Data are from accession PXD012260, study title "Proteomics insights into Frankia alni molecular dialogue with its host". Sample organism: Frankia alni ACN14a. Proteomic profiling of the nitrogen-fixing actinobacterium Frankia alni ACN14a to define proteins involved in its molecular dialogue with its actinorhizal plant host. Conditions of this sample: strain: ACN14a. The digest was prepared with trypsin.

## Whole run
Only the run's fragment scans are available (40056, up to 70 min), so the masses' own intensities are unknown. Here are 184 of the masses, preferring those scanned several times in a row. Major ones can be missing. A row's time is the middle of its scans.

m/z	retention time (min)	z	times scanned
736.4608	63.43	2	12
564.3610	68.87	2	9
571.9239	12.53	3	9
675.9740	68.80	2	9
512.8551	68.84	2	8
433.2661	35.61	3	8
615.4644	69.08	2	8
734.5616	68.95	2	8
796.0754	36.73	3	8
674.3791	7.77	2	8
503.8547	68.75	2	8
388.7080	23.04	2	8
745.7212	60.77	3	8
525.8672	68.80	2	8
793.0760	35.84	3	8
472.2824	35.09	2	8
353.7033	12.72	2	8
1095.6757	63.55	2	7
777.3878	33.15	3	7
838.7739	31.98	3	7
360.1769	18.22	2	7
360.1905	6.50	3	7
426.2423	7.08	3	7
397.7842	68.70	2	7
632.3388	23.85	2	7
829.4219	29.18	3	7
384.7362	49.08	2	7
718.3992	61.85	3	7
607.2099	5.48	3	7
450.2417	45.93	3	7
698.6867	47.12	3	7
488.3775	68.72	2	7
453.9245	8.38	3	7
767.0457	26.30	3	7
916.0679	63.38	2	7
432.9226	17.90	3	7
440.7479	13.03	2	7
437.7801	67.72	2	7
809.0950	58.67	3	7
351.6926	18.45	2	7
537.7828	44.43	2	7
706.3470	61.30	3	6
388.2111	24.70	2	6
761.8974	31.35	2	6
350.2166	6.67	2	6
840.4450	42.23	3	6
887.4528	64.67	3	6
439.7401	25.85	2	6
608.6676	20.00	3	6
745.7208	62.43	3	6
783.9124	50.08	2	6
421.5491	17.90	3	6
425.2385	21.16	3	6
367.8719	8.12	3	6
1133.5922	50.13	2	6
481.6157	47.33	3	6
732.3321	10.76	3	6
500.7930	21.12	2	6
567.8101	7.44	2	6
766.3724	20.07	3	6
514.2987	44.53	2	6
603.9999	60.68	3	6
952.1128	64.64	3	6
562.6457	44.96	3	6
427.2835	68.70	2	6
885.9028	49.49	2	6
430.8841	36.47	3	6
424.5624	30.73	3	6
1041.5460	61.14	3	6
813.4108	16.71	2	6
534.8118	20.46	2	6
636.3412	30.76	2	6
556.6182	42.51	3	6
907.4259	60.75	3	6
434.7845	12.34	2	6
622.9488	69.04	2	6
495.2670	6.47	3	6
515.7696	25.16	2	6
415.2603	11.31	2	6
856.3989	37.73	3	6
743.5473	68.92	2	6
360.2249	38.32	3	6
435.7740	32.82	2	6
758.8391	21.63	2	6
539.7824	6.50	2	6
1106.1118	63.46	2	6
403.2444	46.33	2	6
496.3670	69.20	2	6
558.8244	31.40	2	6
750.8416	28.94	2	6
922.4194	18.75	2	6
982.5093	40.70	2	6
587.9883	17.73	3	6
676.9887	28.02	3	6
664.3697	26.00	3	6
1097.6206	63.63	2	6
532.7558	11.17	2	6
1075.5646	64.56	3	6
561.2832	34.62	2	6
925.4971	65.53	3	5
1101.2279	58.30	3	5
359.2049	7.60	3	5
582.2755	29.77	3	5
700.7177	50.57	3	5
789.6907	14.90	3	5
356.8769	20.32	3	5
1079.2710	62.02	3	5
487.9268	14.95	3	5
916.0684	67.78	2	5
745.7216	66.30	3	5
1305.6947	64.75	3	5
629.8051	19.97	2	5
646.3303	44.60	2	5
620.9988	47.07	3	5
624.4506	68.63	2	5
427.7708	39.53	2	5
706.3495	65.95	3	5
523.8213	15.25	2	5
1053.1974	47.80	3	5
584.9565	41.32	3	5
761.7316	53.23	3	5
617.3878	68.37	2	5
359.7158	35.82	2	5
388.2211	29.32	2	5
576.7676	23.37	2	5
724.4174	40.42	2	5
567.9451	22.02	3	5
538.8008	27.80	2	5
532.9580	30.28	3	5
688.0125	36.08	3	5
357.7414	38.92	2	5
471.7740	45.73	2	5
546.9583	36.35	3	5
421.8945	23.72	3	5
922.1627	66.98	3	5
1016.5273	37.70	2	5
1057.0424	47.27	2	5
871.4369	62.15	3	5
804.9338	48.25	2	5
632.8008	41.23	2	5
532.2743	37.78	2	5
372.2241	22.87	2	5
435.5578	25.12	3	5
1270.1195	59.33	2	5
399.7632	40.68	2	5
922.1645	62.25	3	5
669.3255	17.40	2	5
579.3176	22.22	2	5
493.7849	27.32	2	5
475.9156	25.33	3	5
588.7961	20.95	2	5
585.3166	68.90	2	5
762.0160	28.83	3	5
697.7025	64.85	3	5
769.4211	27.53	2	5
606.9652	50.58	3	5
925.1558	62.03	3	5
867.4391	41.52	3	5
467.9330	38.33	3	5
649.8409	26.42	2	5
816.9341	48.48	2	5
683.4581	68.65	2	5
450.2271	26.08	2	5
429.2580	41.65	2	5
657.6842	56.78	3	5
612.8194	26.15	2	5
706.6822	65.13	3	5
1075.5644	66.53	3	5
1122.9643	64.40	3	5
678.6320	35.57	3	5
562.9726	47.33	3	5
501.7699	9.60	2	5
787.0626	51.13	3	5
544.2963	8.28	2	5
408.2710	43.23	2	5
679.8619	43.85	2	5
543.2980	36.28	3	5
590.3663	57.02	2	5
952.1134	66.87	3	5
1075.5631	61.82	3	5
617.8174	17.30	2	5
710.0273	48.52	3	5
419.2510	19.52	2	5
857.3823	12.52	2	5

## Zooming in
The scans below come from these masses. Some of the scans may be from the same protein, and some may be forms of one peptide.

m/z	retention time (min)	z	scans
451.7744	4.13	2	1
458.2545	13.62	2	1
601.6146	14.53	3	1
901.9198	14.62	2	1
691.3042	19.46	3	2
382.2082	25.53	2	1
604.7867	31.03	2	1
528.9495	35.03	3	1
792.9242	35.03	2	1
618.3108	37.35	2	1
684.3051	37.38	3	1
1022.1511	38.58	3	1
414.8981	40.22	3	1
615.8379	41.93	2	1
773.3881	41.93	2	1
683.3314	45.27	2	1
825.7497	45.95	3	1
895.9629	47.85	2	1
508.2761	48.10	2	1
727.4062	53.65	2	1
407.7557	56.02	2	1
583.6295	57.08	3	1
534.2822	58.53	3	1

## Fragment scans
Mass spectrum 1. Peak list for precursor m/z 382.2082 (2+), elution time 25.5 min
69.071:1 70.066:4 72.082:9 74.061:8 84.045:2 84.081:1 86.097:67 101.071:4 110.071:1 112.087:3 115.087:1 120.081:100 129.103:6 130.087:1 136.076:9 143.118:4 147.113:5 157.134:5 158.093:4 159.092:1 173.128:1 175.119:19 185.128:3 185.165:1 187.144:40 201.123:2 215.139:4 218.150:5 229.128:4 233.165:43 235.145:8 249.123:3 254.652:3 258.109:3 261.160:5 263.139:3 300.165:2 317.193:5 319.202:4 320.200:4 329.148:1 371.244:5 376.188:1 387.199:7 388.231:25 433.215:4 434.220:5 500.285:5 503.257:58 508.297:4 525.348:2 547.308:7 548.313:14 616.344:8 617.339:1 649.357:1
ID: FLDAAAR - 99%
Protein: Formyl-CoA transferase (FRAAL3596, Q0RJS2)
Marked peaks: 86.097 is immonium L/I, 112.087 is immonium R-NH3, 120.081 is immonium F, 158.093 is y(1)-NH3, 175.119 is y(1), 229.128 is y(2)-NH3, 233.165 is a(2), 258.109 is internal DAA, 261.160 is b(2), 300.165 is y(3)-NH3, 317.193 is y(3), 329.148 is internal DAAA, 376.188 is b(3), 388.231 is y(4), 503.257 is y(5), 616.344 is y(6)

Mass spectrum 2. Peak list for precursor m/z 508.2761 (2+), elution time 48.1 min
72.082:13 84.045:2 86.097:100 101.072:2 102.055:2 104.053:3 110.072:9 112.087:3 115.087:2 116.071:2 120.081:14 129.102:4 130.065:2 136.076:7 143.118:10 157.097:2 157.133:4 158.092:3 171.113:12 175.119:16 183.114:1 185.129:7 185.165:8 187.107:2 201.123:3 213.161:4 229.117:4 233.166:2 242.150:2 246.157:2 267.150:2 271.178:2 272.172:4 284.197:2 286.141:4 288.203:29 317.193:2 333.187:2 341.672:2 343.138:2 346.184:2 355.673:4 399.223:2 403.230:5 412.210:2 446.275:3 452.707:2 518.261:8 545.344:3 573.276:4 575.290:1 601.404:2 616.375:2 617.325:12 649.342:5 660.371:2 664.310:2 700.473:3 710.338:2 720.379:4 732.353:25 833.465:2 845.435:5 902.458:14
ID: LGIDVDDLR - 99%
Protein: Formyl-CoA transferase (FRAAL3596, Q0RJS2)
Marked peaks: 72.082 is immonium V, 86.097 is immonium L/I, 112.087 is immonium R-NH3, 143.118 is a(2), 158.092 is y(1)-NH3, 171.113 is b(2), 175.119 is y(1), 201.123 is internal ID-CO, 229.117 is internal ID, 271.178 is y(2)-NH3, 284.197 is b(3), 286.141 is internal GID, 288.203 is y(2), 399.223 is b(4), 403.230 is y(3), 518.261 is y(4), 617.325 is y(5), 710.338 is b(7)-H2O, 732.353 is y(6), 845.435 is y(7), 902.458 is y(8)

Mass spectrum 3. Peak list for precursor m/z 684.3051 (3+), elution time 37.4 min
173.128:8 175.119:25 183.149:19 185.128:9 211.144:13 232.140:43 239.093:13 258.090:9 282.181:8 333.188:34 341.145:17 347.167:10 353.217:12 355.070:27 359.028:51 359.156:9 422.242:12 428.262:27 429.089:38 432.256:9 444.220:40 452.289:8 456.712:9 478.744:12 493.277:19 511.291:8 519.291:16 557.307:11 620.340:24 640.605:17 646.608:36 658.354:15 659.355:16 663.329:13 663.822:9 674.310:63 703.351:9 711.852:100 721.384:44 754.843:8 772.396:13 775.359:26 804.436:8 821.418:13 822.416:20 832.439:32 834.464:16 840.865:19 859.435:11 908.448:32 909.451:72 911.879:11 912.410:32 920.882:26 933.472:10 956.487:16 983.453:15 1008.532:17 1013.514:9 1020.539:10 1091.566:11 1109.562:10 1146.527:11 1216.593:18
ID: LPC[Carbamidomethyl]GDFSQYAHTPEDGTR - 99%
Protein: OmpA-like domain-containing protein (FRAAL4134, Q0RI95)
Marked peaks: 175.119 is y(1), 183.149 is a(2), 211.144 is b(2), 333.188 is y(3), 456.712 is y(8)++, 646.608 is y(17)+++, 674.310 is y(6), 754.843 is y(13)++, 775.359 is y(7), 840.865 is y(15)++, 911.879 is y(16)-H2O++, 912.410 is y(8), 920.882 is y(16)++, 983.453 is y(9), 1146.527 is y(10)

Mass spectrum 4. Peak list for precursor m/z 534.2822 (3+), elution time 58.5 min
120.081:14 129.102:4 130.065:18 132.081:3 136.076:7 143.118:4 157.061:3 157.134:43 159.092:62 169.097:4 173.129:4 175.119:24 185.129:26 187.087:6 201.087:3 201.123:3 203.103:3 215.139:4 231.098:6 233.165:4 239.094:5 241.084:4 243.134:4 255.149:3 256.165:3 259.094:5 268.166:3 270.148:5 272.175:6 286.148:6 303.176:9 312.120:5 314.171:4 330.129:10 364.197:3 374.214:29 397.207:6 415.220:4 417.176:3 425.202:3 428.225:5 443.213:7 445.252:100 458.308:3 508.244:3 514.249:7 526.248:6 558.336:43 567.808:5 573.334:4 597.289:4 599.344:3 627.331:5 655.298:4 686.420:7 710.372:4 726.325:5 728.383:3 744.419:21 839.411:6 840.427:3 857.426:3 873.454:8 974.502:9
ID: ALEEALTEWLAAQR - 99%
Protein: Effector-associated domain-containing protein (FRAAL4151, Q0RI78)
Marked peaks: 157.134 is a(2), 159.092 is immonium W, 175.119 is y(1), 185.129 is b(2), 201.087 is internal EA, 203.103 is internal TE-CO, 215.139 is internal LT, 231.098 is internal TE, 241.084 is internal EE-H2O, 243.134 is internal LE, 256.165 is internal LAA, 259.094 is internal EE, 286.148 is y(2)-NH3, 303.176 is y(2), 312.120 is internal EEA-H2O, 314.171 is b(3), 330.129 is internal EEA, 364.197 is y(6)-NH3++, 374.214 is y(3), 415.220 is a(4), 417.176 is internal TEW, 425.202 is b(4)-H2O, 428.225 is y(4)-NH3, 443.213 is b(4), 445.252 is y(4), 514.249 is b(5), 558.336 is y(5), 599.344 is a(6), 627.331 is b(6), 710.372 is b(7)-H2O, 728.383 is b(7), 744.419 is y(6), 839.411 is b(8)-H2O, 857.426 is b(8), 873.454 is y(7), 974.502 is y(8)

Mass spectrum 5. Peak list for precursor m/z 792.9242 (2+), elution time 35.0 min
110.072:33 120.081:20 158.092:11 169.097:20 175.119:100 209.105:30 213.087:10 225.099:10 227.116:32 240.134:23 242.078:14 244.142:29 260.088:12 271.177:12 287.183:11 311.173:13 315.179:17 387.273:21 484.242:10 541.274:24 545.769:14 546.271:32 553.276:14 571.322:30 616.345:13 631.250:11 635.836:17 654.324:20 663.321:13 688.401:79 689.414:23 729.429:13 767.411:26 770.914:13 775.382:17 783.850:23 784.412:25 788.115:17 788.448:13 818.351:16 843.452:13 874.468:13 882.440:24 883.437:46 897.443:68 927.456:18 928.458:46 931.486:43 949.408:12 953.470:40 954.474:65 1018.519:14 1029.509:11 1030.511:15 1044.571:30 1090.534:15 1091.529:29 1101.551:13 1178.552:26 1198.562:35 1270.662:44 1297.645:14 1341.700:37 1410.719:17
ID: SRAPELGADTAEVLR - 99%
Protein: Formyl-CoA transferase (FRAAL3596, Q0RJS2)
Marked peaks: 158.092 is y(1)-NH3, 169.097 is internal AP, 175.119 is y(1), 227.116 is b(2)-NH3, 244.142 is b(2), 271.177 is y(2)-NH3, 287.183 is a(3), 315.179 is b(3), 387.273 is y(3), 541.274 is b(5), 635.836 is y(12)++, 688.401 is y(6), 784.412 is precursor-NH3++, 874.468 is y(8), 897.443 is b(9), 931.486 is y(9), 1044.571 is y(10), 1198.562 is b(12), 1270.662 is y(12), 1297.645 is b(13), 1341.700 is y(13), 1410.719 is b(14)
Likely interfering peptide: GSDFSHADLTGSSFR/2 at m/z 792.36, with 260.088 is b(3), 553.276 is y(5), 631.250 is b(6), 654.324 is y(6), 767.411 is y(7), 953.470 is y(9), 1090.534 is y(10)

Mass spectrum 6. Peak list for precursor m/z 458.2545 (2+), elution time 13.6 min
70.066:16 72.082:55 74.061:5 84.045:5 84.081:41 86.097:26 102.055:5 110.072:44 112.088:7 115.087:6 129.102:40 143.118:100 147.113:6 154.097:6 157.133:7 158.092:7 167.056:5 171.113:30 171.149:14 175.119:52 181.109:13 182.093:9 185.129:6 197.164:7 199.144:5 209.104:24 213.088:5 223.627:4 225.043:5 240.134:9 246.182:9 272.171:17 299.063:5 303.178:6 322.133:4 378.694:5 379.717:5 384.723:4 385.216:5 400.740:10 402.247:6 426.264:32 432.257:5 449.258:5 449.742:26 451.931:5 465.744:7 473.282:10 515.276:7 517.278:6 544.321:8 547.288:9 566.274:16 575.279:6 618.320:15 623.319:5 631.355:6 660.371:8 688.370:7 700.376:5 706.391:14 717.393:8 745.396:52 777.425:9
ID: AVGGSAAVGAR - 99%
Protein: FMN-dependent alkanal monooxygenase (FRAAL4095, Q0RID3)
Marked peaks: 72.082 is immonium V, 112.088 is immonium R-NH3, 143.118 is a(2), 158.092 is y(1)-NH3, 171.113 is b(2), 175.119 is y(1), 303.178 is y(3), 385.216 is y(4)-NH3, 402.247 is y(4), 449.742 is precursor-NH3++, 473.282 is y(5), 544.321 is y(6), 631.355 is y(7), 688.370 is y(8), 745.396 is y(9)

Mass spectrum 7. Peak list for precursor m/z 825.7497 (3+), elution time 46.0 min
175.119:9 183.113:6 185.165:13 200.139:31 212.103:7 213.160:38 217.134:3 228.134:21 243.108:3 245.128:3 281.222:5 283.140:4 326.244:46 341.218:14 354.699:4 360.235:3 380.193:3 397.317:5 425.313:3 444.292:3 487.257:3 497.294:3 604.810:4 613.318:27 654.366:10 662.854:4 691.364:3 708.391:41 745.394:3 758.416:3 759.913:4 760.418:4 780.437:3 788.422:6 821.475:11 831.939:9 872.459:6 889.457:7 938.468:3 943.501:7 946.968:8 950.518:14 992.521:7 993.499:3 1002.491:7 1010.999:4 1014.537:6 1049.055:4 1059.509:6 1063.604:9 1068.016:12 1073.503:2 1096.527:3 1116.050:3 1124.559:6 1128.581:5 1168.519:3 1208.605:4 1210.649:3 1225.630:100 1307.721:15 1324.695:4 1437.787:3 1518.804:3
ID: NLLNQDDSGPNPFLEIPNHGKR - 99%
Protein: Formyl-CoA transferase (FRAAL3596, Q0RJS2)
Marked peaks: 175.119 is y(1), 200.139 is a(2), 212.103 is internal PN, 217.134 is internal PF-CO, 228.134 is b(2), 243.108 is internal NQ, 245.128 is internal PF, 341.218 is b(3), 354.699 is y(6)++, 360.235 is y(3), 487.257 is internal PFLE, 497.294 is y(4), 654.366 is y(11)++, 691.364 is y(6)-NH3, 708.391 is y(6), 759.913 is y(13)++, 760.418 is y(13)++ 13C, 788.422 is y(14)++, 821.475 is y(7), 831.939 is y(15)++, 889.457 is y(16)++, 946.968 is y(17)++, 950.518 is y(8), 1002.491 is y(18)-NH3++, 1010.999 is y(18)++, 1059.509 is y(19)-NH3++, 1063.604 is y(9), 1068.016 is y(19)++, 1116.050 is y(20)-NH3++, 1124.559 is y(20)++, 1168.519 is b(11), 1307.721 is y(11)
Likely interfering peptide: VLLVPNAANNAEVVAR/2 at m/z 825.47, with 213.160 is b(2), 326.244 is b(3), 425.313 is b(4), 444.292 is y(4), 758.416 is y(7), 872.459 is y(8), 943.501 is y(9), 1014.537 is y(10), 1128.581 is y(11), 1225.630 is y(12), 1324.695 is y(13), 1437.787 is y(14)

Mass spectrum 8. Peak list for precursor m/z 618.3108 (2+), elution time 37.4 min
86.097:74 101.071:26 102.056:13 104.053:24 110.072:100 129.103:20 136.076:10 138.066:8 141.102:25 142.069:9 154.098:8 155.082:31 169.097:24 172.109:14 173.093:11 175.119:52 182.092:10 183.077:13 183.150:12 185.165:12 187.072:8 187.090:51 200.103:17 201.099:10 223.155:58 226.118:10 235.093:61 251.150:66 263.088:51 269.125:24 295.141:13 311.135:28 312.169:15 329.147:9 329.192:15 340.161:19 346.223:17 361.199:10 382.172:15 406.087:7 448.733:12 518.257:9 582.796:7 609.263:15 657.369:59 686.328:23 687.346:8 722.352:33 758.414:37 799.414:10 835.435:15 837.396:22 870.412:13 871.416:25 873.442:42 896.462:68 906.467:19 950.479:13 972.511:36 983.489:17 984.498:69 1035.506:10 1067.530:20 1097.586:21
ID: APGNPIANYYR - 99%
Protein: Formyl-CoA transferase (FRAAL3596, Q0RJS2)
Marked peaks: 86.097 is immonium L/I, 136.076 is immonium Y, 141.102 is a(2), 169.097 is b(2), 175.119 is y(1), 226.118 is b(3), 269.125 is internal PGN, 312.169 is a(4), 340.161 is b(4), 448.733 is y(7)++, 582.796 is y(10)++, 686.328 is y(5), 722.352 is internal PIANYY, 799.414 is y(6), 896.462 is y(7), 1067.530 is y(9)

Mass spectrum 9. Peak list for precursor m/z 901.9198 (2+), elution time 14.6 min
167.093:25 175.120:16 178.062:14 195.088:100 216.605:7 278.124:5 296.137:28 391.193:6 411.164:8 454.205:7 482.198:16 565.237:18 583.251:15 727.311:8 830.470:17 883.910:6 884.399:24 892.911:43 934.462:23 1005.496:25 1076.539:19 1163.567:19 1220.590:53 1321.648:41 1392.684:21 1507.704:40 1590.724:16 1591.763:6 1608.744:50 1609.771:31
ID: GHTDATGSAASNQTLSER - 99%
Protein: OmpA-like domain-containing protein (FRAAL4134, Q0RI95)
Marked peaks: 167.093 is a(2), 175.120 is y(1), 195.088 is b(2), 278.124 is b(3)-H2O, 296.137 is b(3), 391.193 is y(3), 411.164 is b(4), 454.205 is a(5), 482.198 is b(5), 565.237 is b(6)-H2O, 583.251 is b(6), 727.311 is b(8), 892.911 is precursor-H2O++, 934.462 is y(8), 1005.496 is y(9), 1076.539 is y(10), 1163.567 is y(11), 1220.590 is y(12), 1321.648 is y(13), 1392.684 is y(14), 1507.704 is y(15), 1590.724 is y(16)-H2O, 1608.744 is y(16)

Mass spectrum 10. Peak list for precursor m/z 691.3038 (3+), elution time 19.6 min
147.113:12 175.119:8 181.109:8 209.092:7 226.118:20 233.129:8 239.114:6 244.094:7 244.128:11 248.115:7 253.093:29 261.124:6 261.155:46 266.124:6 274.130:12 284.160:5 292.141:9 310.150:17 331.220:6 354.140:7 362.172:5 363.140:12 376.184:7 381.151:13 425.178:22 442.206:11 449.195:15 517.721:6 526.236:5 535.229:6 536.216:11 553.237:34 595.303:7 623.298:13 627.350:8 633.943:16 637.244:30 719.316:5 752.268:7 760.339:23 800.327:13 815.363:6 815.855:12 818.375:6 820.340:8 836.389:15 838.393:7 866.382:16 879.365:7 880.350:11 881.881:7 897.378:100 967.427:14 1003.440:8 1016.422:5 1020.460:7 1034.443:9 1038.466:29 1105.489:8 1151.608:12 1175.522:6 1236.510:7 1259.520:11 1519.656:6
ID: ATHDQPSVMAHPYTC[Carbamidomethyl]DNK - 99%
Protein: High-affinity branched chain amino acid ABC transporter, amino acid-binding protein (FRAAL0792, Q0RSK1)
Marked peaks: 147.113 is y(1), 226.118 is internal QP, 233.129 is internal PY-CO, 239.114 is internal TH, 244.094 is internal DQ, 244.128 is y(2)-NH3, 253.093 is internal HD, 261.124 is internal PY, 261.155 is y(2), 284.160 is internal PSV, 292.141 is b(3)-H2O, 310.150 is b(3), 354.140 is internal THD, 362.172 is internal PYT, 376.184 is y(3), 381.151 is internal HDQ, 425.178 is b(4), 449.195 is y(7)++, 517.721 is y(8)++, 535.229 is b(5)-H2O, 536.216 is y(4), 553.237 is b(5), 623.298 is internal PSVMAH, 633.943 is y(16)+++, 719.316 is b(7)-H2O, 760.339 is y(13)++, 800.327 is y(6), 815.363 is y(14)-H2O++, 815.855 is y(14)-NH3++, 818.375 is b(8)-H2O, 836.389 is b(8), 879.365 is y(7)-H2O, 880.350 is y(7)-NH3, 881.881 is y(15)++, 897.378 is y(7), 967.427 is b(9), 1016.422 is y(8)-H2O, 1020.460 is b(10)-H2O, 1034.443 is y(8), 1038.466 is b(10), 1105.489 is y(9), 1175.522 is b(11), 1236.510 is y(10), 1519.656 is y(13)

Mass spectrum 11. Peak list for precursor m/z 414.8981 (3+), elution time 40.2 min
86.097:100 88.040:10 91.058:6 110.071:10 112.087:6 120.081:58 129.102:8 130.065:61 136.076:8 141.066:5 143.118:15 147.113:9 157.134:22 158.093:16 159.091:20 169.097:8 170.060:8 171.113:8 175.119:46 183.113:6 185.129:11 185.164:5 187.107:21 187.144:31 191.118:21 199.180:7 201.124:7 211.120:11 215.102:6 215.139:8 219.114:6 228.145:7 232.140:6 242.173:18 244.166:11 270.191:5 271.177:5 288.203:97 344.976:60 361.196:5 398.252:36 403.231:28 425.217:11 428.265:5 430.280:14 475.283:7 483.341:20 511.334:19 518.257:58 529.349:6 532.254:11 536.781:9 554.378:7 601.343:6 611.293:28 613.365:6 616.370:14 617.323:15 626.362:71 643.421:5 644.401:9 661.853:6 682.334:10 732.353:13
Against scan 2, this peptide measures about 227.13 Da heavier. The peaks in common include scan 2's y(1), y(2), y(3), y(4), y(5) and y(6). Shifted by that mass: that scan's b(2) to 398.252 (b(4) here), b(3) to 511.334 (b(5) here), b(4) to 626.362 (b(6) here).
ID: ARLGIDVDDLR - 99%
Protein: Formyl-CoA transferase (FRAAL3596, Q0RJS2)
Marked peaks: 86.097 is immonium L/I, 88.040 is immonium D, 112.087 is immonium R-NH3, 143.118 is internal LG-CO, 158.093 is y(1)-NH3, 171.113 is internal LG, 175.119 is y(1), 187.107 is internal DV-CO, 191.118 is b(4)-NH3++, 211.120 is b(2)-NH3, 215.102 is internal DV, 228.145 is b(2), 270.191 is y(2)-H2O, 271.177 is y(2)-NH3, 288.203 is y(2), 398.252 is b(4), 403.231 is y(3), 483.341 is a(5), 511.334 is b(5), 518.257 is y(4), 617.323 is y(5), 626.362 is b(6), 732.353 is y(6)

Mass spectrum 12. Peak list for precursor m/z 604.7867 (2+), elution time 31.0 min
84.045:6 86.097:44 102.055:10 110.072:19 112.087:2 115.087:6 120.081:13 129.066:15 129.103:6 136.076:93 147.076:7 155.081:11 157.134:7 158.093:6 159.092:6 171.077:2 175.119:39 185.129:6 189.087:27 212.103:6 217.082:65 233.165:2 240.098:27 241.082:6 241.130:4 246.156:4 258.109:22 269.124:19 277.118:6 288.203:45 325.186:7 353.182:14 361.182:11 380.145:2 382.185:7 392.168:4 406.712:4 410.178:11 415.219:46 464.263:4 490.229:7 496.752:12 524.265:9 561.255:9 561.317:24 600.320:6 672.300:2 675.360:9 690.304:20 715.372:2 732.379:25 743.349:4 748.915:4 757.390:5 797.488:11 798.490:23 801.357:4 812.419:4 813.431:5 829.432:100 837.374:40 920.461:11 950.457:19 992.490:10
ID: SEYPGNPAFAR - 99%
Protein: Effector-associated domain-containing protein (FRAAL4151, Q0RI78)
Marked peaks: 84.045 is immonium E-H2O, 102.055 is immonium E, 112.087 is immonium R-NH3, 120.081 is immonium F, 136.076 is immonium Y, 155.081 is internal PG, 158.093 is y(1)-NH3, 175.119 is y(1), 189.087 is a(2), 212.103 is internal NP, 217.082 is b(2), 246.156 is y(2), 269.124 is internal PGN, 380.145 is b(3), 415.219 is y(8)++, 464.263 is y(4), 496.752 is y(9)++, 561.317 is y(5), 675.360 is y(6), 732.379 is y(7), 829.432 is y(8), 992.490 is y(9)

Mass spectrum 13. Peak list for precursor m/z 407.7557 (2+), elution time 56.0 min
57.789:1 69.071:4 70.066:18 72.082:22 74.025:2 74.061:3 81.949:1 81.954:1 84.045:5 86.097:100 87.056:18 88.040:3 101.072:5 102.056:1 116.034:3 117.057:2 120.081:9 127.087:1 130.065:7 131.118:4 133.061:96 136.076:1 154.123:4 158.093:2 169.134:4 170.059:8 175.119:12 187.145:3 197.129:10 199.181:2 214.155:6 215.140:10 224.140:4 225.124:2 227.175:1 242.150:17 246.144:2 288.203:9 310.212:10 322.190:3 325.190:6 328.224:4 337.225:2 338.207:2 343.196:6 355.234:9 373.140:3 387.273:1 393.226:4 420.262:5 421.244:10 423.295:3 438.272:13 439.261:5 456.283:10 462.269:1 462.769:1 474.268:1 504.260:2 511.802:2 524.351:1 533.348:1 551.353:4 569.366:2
ID: QLITLIN - 98%
Protein: High-affinity branched chain amino acid ABC transporter, amino acid-binding protein (FRAAL0792, Q0RSK1)
Marked peaks: 74.061 is immonium T, 84.045 is immonium Q-NH3, 86.097 is immonium L/I, 87.056 is immonium N, 101.072 is a(1), 116.034 is y(1)-NH3, 133.061 is y(1), 187.145 is internal IT-CO, 197.129 is internal IT-H2O, 199.181 is internal LI-CO, 214.155 is a(2), 215.140 is internal IT, 224.140 is b(2)-H2O, 225.124 is b(2)-NH3, 227.175 is internal LI, 242.150 is b(2), 246.144 is y(2), 310.212 is internal LIT-H2O, 328.224 is internal LIT, 337.225 is b(3)-H2O, 338.207 is b(3)-NH3, 355.234 is b(3), 438.272 is b(4)-H2O, 456.283 is b(4), 551.353 is b(5)-H2O, 569.366 is b(5)

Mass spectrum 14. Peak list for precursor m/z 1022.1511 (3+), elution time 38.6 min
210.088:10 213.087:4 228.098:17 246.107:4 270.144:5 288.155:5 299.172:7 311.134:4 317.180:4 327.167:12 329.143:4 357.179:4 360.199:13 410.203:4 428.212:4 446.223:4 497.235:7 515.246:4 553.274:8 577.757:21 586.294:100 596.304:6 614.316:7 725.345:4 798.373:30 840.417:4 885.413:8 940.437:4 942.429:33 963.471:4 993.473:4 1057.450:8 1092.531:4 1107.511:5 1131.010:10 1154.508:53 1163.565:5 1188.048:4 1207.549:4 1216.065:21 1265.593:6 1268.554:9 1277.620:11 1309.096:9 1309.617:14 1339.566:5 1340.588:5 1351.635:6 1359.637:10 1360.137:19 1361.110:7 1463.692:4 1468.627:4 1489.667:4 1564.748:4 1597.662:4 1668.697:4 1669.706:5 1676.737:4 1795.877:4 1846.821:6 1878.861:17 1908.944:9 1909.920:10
ID: ASSVTSVGLGSTHPLAEEANPDGSPDPEGQR selected as M+2 - 99%
Protein: OmpA-like domain-containing protein (FRAAL4134, Q0RI95)
Marked peaks: 213.087 is internal PD, 228.098 is b(3)-H2O, 246.107 is b(3), 270.144 is internal SVT-H2O, 288.155 is internal SVT, 327.167 is b(4)-H2O, 360.199 is y(3), 428.212 is b(5)-H2O, 446.223 is b(5), 515.246 is b(6)-H2O, 577.757 is y(11)++, 586.294 is y(5), 614.316 is b(7)-H2O, 798.373 is y(7), 885.413 is y(8), 942.429 is y(9), 1057.450 is y(10), 1131.010 is y(22)++, 1154.508 is y(11), 1207.549 is y(24)-NH3++, 1216.065 is y(24)++, 1265.593 is y(25)++, 1268.554 is y(12), 1309.096 is y(26)++, 1339.566 is y(13), 1359.637 is y(27)++, 1360.137 is y(27)++ 13C, 1468.627 is y(14), 1597.662 is y(15), 1668.697 is y(16), 1669.706 is y(16) 13C, 1878.861 is y(18), 1908.944 is b(20)

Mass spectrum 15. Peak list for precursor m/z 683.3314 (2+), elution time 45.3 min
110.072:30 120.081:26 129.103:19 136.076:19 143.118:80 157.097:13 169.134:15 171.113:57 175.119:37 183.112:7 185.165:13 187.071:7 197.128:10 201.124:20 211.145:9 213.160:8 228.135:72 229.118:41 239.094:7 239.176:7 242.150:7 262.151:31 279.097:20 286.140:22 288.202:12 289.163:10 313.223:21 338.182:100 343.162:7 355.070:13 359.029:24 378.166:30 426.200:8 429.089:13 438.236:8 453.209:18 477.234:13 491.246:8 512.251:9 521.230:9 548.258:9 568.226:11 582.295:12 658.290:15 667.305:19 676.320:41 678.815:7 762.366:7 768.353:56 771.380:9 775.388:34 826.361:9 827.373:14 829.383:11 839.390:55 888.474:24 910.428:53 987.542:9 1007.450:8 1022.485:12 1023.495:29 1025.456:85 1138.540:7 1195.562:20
ID: GLGLDAATVDDYR - 90%
Protein: Formyl-CoA transferase (FRAAL3596, Q0RJS2)
Marked peaks: 136.076 is immonium Y, 143.118 is a(2), 171.113 is b(2), 175.119 is y(1), 183.112 is internal TV-H2O, 187.071 is internal DA, 201.124 is internal TV, 228.135 is b(3), 229.118 is internal LD, 279.097 is internal DY, 286.140 is internal GLD, 338.182 is y(2), 438.236 is b(5)-H2O, 453.209 is y(3), 667.305 is y(5), 768.353 is y(6), 839.390 is y(7), 910.428 is y(8), 1007.450 is y(9)-H2O, 1025.456 is y(9), 1138.540 is y(10), 1195.562 is y(11)

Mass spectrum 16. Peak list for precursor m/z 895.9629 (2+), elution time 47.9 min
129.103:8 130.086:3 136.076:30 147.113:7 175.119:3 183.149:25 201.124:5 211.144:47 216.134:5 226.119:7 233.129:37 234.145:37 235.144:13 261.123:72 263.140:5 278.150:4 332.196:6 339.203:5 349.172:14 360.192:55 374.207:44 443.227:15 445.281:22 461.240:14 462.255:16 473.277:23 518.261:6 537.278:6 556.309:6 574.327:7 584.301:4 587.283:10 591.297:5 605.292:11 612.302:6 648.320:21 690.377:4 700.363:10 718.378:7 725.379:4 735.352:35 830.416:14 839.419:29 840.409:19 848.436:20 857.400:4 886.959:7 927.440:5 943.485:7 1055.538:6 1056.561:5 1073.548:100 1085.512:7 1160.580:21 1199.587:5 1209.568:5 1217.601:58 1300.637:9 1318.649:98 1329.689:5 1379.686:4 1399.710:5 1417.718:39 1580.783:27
ID: IPYVTGSPQLSGELDSK - 99%
Protein: High-affinity branched chain amino acid ABC transporter, amino acid-binding protein (FRAAL0792, Q0RSK1)
Marked peaks: 129.103 is y(1)-H2O, 130.086 is y(1)-NH3, 136.076 is immonium Y, 147.113 is y(1), 183.149 is a(2), 201.124 is internal VT, 211.144 is b(2), 216.134 is y(2)-H2O, 226.119 is internal PQ, 233.129 is internal PY-CO, 234.145 is y(2), 235.144 is internal YV-CO, 261.123 is internal PY, 263.140 is internal YV, 339.203 is internal PQL, 349.172 is y(3), 360.192 is internal PYV, 374.207 is b(3), 445.281 is a(4), 461.240 is internal PYVT, 462.255 is y(4), 473.277 is b(4), 518.261 is internal PYVTG, 537.278 is y(10)++, 556.309 is b(5)-H2O, 574.327 is b(5), 591.297 is y(5), 605.292 is internal PYVTGS, 612.302 is internal PQLSGE, 648.320 is y(6), 690.377 is a(7), 700.363 is b(7)-H2O, 718.378 is b(7), 735.352 is y(7), 839.419 is y(16)++, 848.436 is y(8), 886.959 is precursor-H2O++, 943.485 is b(9), 1055.538 is y(10)-H2O, 1073.548 is y(10), 1160.580 is y(11), 1199.587 is y(12)-H2O, 1217.601 is y(12), 1300.637 is y(13)-H2O, 1318.649 is y(13), 1399.710 is y(14)-H2O, 1417.718 is y(14), 1580.783 is y(15)

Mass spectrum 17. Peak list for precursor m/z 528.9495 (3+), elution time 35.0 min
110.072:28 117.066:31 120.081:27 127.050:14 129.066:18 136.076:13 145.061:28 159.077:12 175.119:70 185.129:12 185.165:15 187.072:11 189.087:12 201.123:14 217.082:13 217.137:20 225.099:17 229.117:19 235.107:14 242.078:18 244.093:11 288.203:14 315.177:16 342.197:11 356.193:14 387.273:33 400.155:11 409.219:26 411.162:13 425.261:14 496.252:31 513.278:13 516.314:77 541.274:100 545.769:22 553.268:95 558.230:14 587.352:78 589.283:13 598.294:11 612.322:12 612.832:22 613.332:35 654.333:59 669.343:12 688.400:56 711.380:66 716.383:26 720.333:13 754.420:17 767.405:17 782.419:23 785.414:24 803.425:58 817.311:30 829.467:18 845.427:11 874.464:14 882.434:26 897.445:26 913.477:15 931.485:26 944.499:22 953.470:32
The same neutral mass as scan 5, at another charge and at about the same time. Recurring here: scan 5's b(3), b(5), b(9), y(1), y(3), y(6), y(8) and y(9).
ID: SRAPELGADTAEVLR - 99%
Protein: Formyl-CoA transferase (FRAAL3596, Q0RJS2)
Marked peaks: 129.066 is internal GA, 159.077 is internal AD-CO, 175.119 is y(1), 187.072 is internal AD, 189.087 is internal DT-CO, 201.123 is internal EV-CO, 217.082 is internal DT, 229.117 is internal EV, 244.093 is internal GAD, 288.203 is y(2), 315.177 is b(3), 356.193 is b(7)++, 387.273 is y(3), 513.278 is a(5), 516.314 is y(4), 541.274 is b(5), 587.352 is y(5), 688.400 is y(6), 711.380 is b(7), 754.420 is a(8), 782.419 is b(8), 785.414 is y(7)-H2O, 803.425 is y(7), 874.464 is y(8), 897.445 is b(9), 913.477 is y(9)-H2O, 931.485 is y(9)
Likely interfering peptide: GSDFSHADLTGSSFR/3 at m/z 528.57, with 145.061 is b(2), 409.219 is y(3), 496.252 is y(4), 767.405 is y(7), 817.311 is b(8), 882.434 is y(8), 953.470 is y(9)

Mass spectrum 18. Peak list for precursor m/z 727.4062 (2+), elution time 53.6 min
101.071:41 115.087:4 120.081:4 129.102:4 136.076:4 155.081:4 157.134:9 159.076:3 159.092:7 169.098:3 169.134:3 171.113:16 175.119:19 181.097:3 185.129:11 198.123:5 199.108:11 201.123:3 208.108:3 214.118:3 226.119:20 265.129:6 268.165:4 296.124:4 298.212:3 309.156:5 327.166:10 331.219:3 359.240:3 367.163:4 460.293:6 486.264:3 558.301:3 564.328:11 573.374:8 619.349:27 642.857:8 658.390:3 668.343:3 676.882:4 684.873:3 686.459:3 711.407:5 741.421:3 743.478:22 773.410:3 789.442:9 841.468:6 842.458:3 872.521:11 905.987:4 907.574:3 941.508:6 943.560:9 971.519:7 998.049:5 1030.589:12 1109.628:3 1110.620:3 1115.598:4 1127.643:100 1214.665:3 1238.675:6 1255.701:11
ID: TPQPSAEGLLTALR - 99%
Protein: High-affinity branched chain amino acid ABC transporter, amino acid-binding protein (FRAAL0792, Q0RSK1)
Marked peaks: 101.071 is immonium Q, 157.134 is internal AL-CO, 159.076 is internal SA, 171.113 is a(2), 175.119 is y(1), 181.097 is b(2)-H2O, 185.129 is internal AL, 198.123 is internal PQ-CO, 199.108 is b(2), 226.119 is internal PQ, 309.156 is b(3)-H2O, 327.166 is b(3), 359.240 is y(3), 460.293 is y(4), 564.328 is y(11)++, 573.374 is y(5), 619.349 is y(12)-H2O++, 676.882 is y(13)++, 686.459 is y(6), 743.478 is y(7), 872.521 is y(8), 943.560 is y(9), 1030.589 is y(10), 1109.628 is y(11)-H2O, 1110.620 is y(11)-NH3, 1127.643 is y(11), 1238.675 is y(12)-NH3, 1255.701 is y(12)

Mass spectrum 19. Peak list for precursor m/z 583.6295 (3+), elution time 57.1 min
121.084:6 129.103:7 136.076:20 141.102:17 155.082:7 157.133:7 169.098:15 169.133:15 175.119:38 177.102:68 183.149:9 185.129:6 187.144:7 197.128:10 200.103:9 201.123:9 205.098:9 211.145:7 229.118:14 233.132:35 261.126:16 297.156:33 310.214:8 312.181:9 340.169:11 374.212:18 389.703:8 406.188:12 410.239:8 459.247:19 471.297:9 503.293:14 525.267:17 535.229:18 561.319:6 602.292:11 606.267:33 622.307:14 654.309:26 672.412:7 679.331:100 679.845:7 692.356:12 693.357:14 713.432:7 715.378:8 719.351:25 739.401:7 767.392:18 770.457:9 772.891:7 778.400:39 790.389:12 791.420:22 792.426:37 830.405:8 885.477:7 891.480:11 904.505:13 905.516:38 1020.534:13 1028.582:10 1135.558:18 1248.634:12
ID: GFPAQLDELVGYFHR - 99%
Protein: FMN-dependent alkanal monooxygenase (FRAAL4095, Q0RID3)
Marked peaks: 136.076 is immonium Y, 175.119 is y(1), 177.102 is a(2), 205.098 is b(2), 297.156 is internal PAQ, 312.181 is y(2), 340.169 is y(5)++, 389.703 is y(6)++, 410.239 is internal PAQL, 459.247 is y(3), 525.267 is internal PAQLD, 622.307 is y(4), 654.309 is internal PAQLDE, 679.331 is y(5), 679.845 is y(11)-H2O++, 772.891 is y(13)++, 778.400 is y(6), 891.480 is y(7), 1020.534 is y(8), 1135.558 is y(9), 1248.634 is y(10)

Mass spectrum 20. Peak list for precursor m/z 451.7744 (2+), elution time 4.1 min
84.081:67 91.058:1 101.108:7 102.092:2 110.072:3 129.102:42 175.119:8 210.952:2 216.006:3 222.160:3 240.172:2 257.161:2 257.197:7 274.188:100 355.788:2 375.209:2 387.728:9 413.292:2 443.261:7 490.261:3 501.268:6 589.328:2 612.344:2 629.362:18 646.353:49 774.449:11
ID: KKGVTDVR - 99%
Protein: High-affinity branched chain amino acid ABC transporter, amino acid-binding protein (FRAAL0792, Q0RSK1)
Marked peaks: 84.081 is immonium K-NH3, 101.108 is a(1), 175.119 is y(1), 240.172 is b(2)-NH3, 257.161 is y(2)-NH3, 257.197 is b(2), 274.188 is y(2), 387.728 is y(7)++, 413.292 is b(4), 443.261 is precursor-NH3++, 490.261 is y(4), 589.328 is y(5), 629.362 is b(6), 646.353 is y(6), 774.449 is y(7)

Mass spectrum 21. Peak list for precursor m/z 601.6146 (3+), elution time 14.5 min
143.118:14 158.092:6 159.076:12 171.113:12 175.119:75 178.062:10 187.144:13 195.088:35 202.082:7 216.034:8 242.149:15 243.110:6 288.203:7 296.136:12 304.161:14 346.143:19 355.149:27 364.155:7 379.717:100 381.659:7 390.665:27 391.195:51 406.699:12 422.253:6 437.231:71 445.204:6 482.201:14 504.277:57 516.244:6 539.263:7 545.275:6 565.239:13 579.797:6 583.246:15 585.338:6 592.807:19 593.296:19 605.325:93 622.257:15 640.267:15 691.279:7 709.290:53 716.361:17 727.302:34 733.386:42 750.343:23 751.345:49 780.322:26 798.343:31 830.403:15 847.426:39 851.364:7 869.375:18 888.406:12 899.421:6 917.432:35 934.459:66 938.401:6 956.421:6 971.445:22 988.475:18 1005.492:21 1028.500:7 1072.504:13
Same neutral mass as scan 9, in a different charge state and at about the same time. The peaks in common include that scan's b(3), b(5), b(6), b(8), y(1), y(3), y(8) and y(9).
ID: GHTDATGSAASNQTLSER - 99%
Protein: OmpA-like domain-containing protein (FRAAL4134, Q0RI95)
Marked peaks: 158.092 is y(1)-NH3, 159.076 is internal TG, 175.119 is y(1), 195.088 is b(2), 202.082 is internal SN, 243.110 is internal NQ, 296.136 is b(3), 304.161 is y(2), 355.149 is b(8)-H2O++, 364.155 is b(8)++, 390.665 is b(9)-H2O++, 391.195 is y(3), 482.201 is b(5), 504.277 is y(4), 565.239 is b(6)-H2O, 583.246 is b(6), 605.325 is y(5), 622.257 is b(7)-H2O, 640.267 is b(7), 709.290 is b(8)-H2O, 716.361 is y(6)-NH3, 727.302 is b(8), 733.386 is y(6), 750.343 is b(16)++, 780.322 is b(9)-H2O, 798.343 is b(9), 830.403 is y(7)-NH3, 847.426 is y(7), 851.364 is b(10)-H2O, 869.375 is b(10), 917.432 is y(8)-NH3, 934.459 is y(8), 938.401 is b(11)-H2O, 988.475 is y(9)-NH3, 1005.492 is y(9)

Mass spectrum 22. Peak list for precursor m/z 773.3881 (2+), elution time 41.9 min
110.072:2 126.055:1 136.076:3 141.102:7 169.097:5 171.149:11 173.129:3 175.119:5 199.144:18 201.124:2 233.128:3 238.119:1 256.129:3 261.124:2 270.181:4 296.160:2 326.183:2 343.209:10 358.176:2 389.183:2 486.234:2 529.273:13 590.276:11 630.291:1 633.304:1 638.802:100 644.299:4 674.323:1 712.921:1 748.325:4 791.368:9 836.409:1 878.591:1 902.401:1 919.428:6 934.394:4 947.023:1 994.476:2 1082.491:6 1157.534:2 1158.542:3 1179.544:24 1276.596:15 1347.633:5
ID: VVAPPYQFDGEPAR - 99%
Protein: Formyl-CoA transferase (FRAAL3596, Q0RJS2)
Marked peaks: 136.076 is immonium Y, 141.102 is internal AP-CO, 169.097 is internal AP, 171.149 is a(2), 175.119 is y(1), 199.144 is b(2), 233.128 is internal PY-CO, 261.124 is internal PY, 270.181 is b(3), 326.183 is y(3)-NH3, 343.209 is y(3), 358.176 is internal PPY, 389.183 is internal PYQ, 486.234 is internal PPYQ, 529.273 is y(5), 590.276 is y(10)++, 630.291 is y(11)-NH3++, 633.304 is internal PPYQF, 638.802 is y(11)++, 644.299 is y(6), 674.323 is y(12)++, 791.368 is y(7), 902.401 is y(8)-NH3, 919.428 is y(8), 1082.491 is y(9), 1179.544 is y(10), 1276.596 is y(11), 1347.633 is y(12)

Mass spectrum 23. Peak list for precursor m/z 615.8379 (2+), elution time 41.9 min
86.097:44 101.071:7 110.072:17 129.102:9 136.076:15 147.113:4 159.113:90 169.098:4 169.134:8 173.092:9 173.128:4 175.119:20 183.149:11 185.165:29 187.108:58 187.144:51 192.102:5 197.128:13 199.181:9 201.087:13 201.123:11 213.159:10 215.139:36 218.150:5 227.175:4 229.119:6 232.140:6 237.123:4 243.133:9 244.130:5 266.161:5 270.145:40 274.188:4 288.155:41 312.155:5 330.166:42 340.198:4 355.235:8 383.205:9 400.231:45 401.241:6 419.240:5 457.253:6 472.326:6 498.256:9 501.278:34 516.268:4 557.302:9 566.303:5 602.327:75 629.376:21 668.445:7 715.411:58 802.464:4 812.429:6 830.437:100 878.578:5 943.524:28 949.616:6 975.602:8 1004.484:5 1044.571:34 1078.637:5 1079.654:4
ID: SVTLDLTTPAGR - 99%
Protein: Formyl-CoA transferase (FRAAL3596, Q0RJS2)
Marked peaks: 86.097 is immonium L/I, 159.113 is a(2), 169.098 is b(2)-H2O, 173.128 is internal VT-CO, 175.119 is y(1), 187.108 is b(2), 187.144 is internal TL-CO, 197.128 is internal TL-H2O, 201.123 is internal VT, 215.139 is internal TL, 229.119 is internal LD, 232.140 is y(2), 270.145 is b(3)-H2O, 288.155 is b(3), 312.155 is internal TLD-H2O, 330.166 is internal TLD, 383.205 is y(4)-NH3, 400.231 is y(4), 401.241 is b(4), 498.256 is b(5)-H2O, 501.278 is y(5), 516.268 is b(5), 602.327 is y(6), 715.411 is y(7), 812.429 is y(8)-H2O, 830.437 is y(8), 943.524 is y(9), 1044.571 is y(10)

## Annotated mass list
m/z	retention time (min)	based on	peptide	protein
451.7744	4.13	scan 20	KKGVTDVR	High-affinity branched chain amino acid ABC transporter, amino acid-binding protein (Q0RSK1)
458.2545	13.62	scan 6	AVGGSAAVGAR	FMN-dependent alkanal monooxygenase (Q0RID3)
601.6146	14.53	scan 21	GHTDATGSAASNQTLSER	OmpA-like domain-containing protein (Q0RI95)
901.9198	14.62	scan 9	GHTDATGSAASNQTLSER	OmpA-like domain-containing protein (Q0RI95)
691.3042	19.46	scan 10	ATHDQPSVMAHPYTC[Carbamidomethyl]DNK	High-affinity branched chain amino acid ABC transporter, amino acid-binding protein (Q0RSK1)
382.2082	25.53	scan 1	FLDAAAR	Formyl-CoA transferase (Q0RJS2)
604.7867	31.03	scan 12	SEYPGNPAFAR	Effector-associated domain-containing protein (Q0RI78)
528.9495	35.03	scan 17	SRAPELGADTAEVLR	Formyl-CoA transferase (Q0RJS2)
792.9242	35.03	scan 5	SRAPELGADTAEVLR	Formyl-CoA transferase (Q0RJS2)
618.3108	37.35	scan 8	APGNPIANYYR	Formyl-CoA transferase (Q0RJS2)
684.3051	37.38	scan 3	LPC[Carbamidomethyl]GDFSQYAHTPEDGTR	OmpA-like domain-containing protein (Q0RI95)
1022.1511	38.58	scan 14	ASSVTSVGLGSTHPLAEEANPDGSPDPEGQR selected as M+2	OmpA-like domain-containing protein (Q0RI95)
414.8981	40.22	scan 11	ARLGIDVDDLR	Formyl-CoA transferase (Q0RJS2)
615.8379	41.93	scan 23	SVTLDLTTPAGR	Formyl-CoA transferase (Q0RJS2)
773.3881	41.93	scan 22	VVAPPYQFDGEPAR	Formyl-CoA transferase (Q0RJS2)
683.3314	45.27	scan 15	GLGLDAATVDDYR	Formyl-CoA transferase (Q0RJS2)
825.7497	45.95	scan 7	NLLNQDDSGPNPFLEIPNHGKR	Formyl-CoA transferase (Q0RJS2)
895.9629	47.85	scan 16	IPYVTGSPQLSGELDSK	High-affinity branched chain amino acid ABC transporter, amino acid-binding protein (Q0RSK1)
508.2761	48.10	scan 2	LGIDVDDLR	Formyl-CoA transferase (Q0RJS2)
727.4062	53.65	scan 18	TPQPSAEGLLTALR	High-affinity branched chain amino acid ABC transporter, amino acid-binding protein (Q0RSK1)
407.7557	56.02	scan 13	QLITLIN	High-affinity branched chain amino acid ABC transporter, amino acid-binding protein (Q0RSK1)
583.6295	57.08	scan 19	GFPAQLDELVGYFHR	FMN-dependent alkanal monooxygenase (Q0RID3)
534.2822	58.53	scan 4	ALEEALTEWLAAQR	Effector-associated domain-containing protein (Q0RI78)

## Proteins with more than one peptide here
- Scans 1, 2, 5, 7, 8, 11, 15, 17, 22 and 23: 9 peptides of Formyl-CoA transferase (FRAAL3596, Q0RJS2). These scans cover residues 57-90, 113-123, 240-250, 286-292, 360-373 and 376-403 of its 409 residues.
- Scans 3, 9, 14 and 21: 3 peptides of OmpA-like domain-containing protein (FRAAL4134, Q0RI95). These scans cover residues 80-97, 176-193 and 209-239 of its 252 residues.
- Scans 4 and 12: 2 peptides of Effector-associated domain-containing protein (FRAAL4151, Q0RI78). These scans cover residues 66-79 and 219-229 of its 233 residues.
- Scans 6 and 19: 2 peptides of FMN-dependent alkanal monooxygenase (FRAAL4095, Q0RID3). These scans cover residues 112-122 and 130-144 of its 330 residues.
- Scans 10, 13, 16, 18 and 20: 5 peptides of High-affinity branched chain amino acid ABC transporter, amino acid-binding protein (FRAAL0792, Q0RSK1). These scans cover residues 91-107, 160-167, 291-322 and 357-363 of its 363 residues.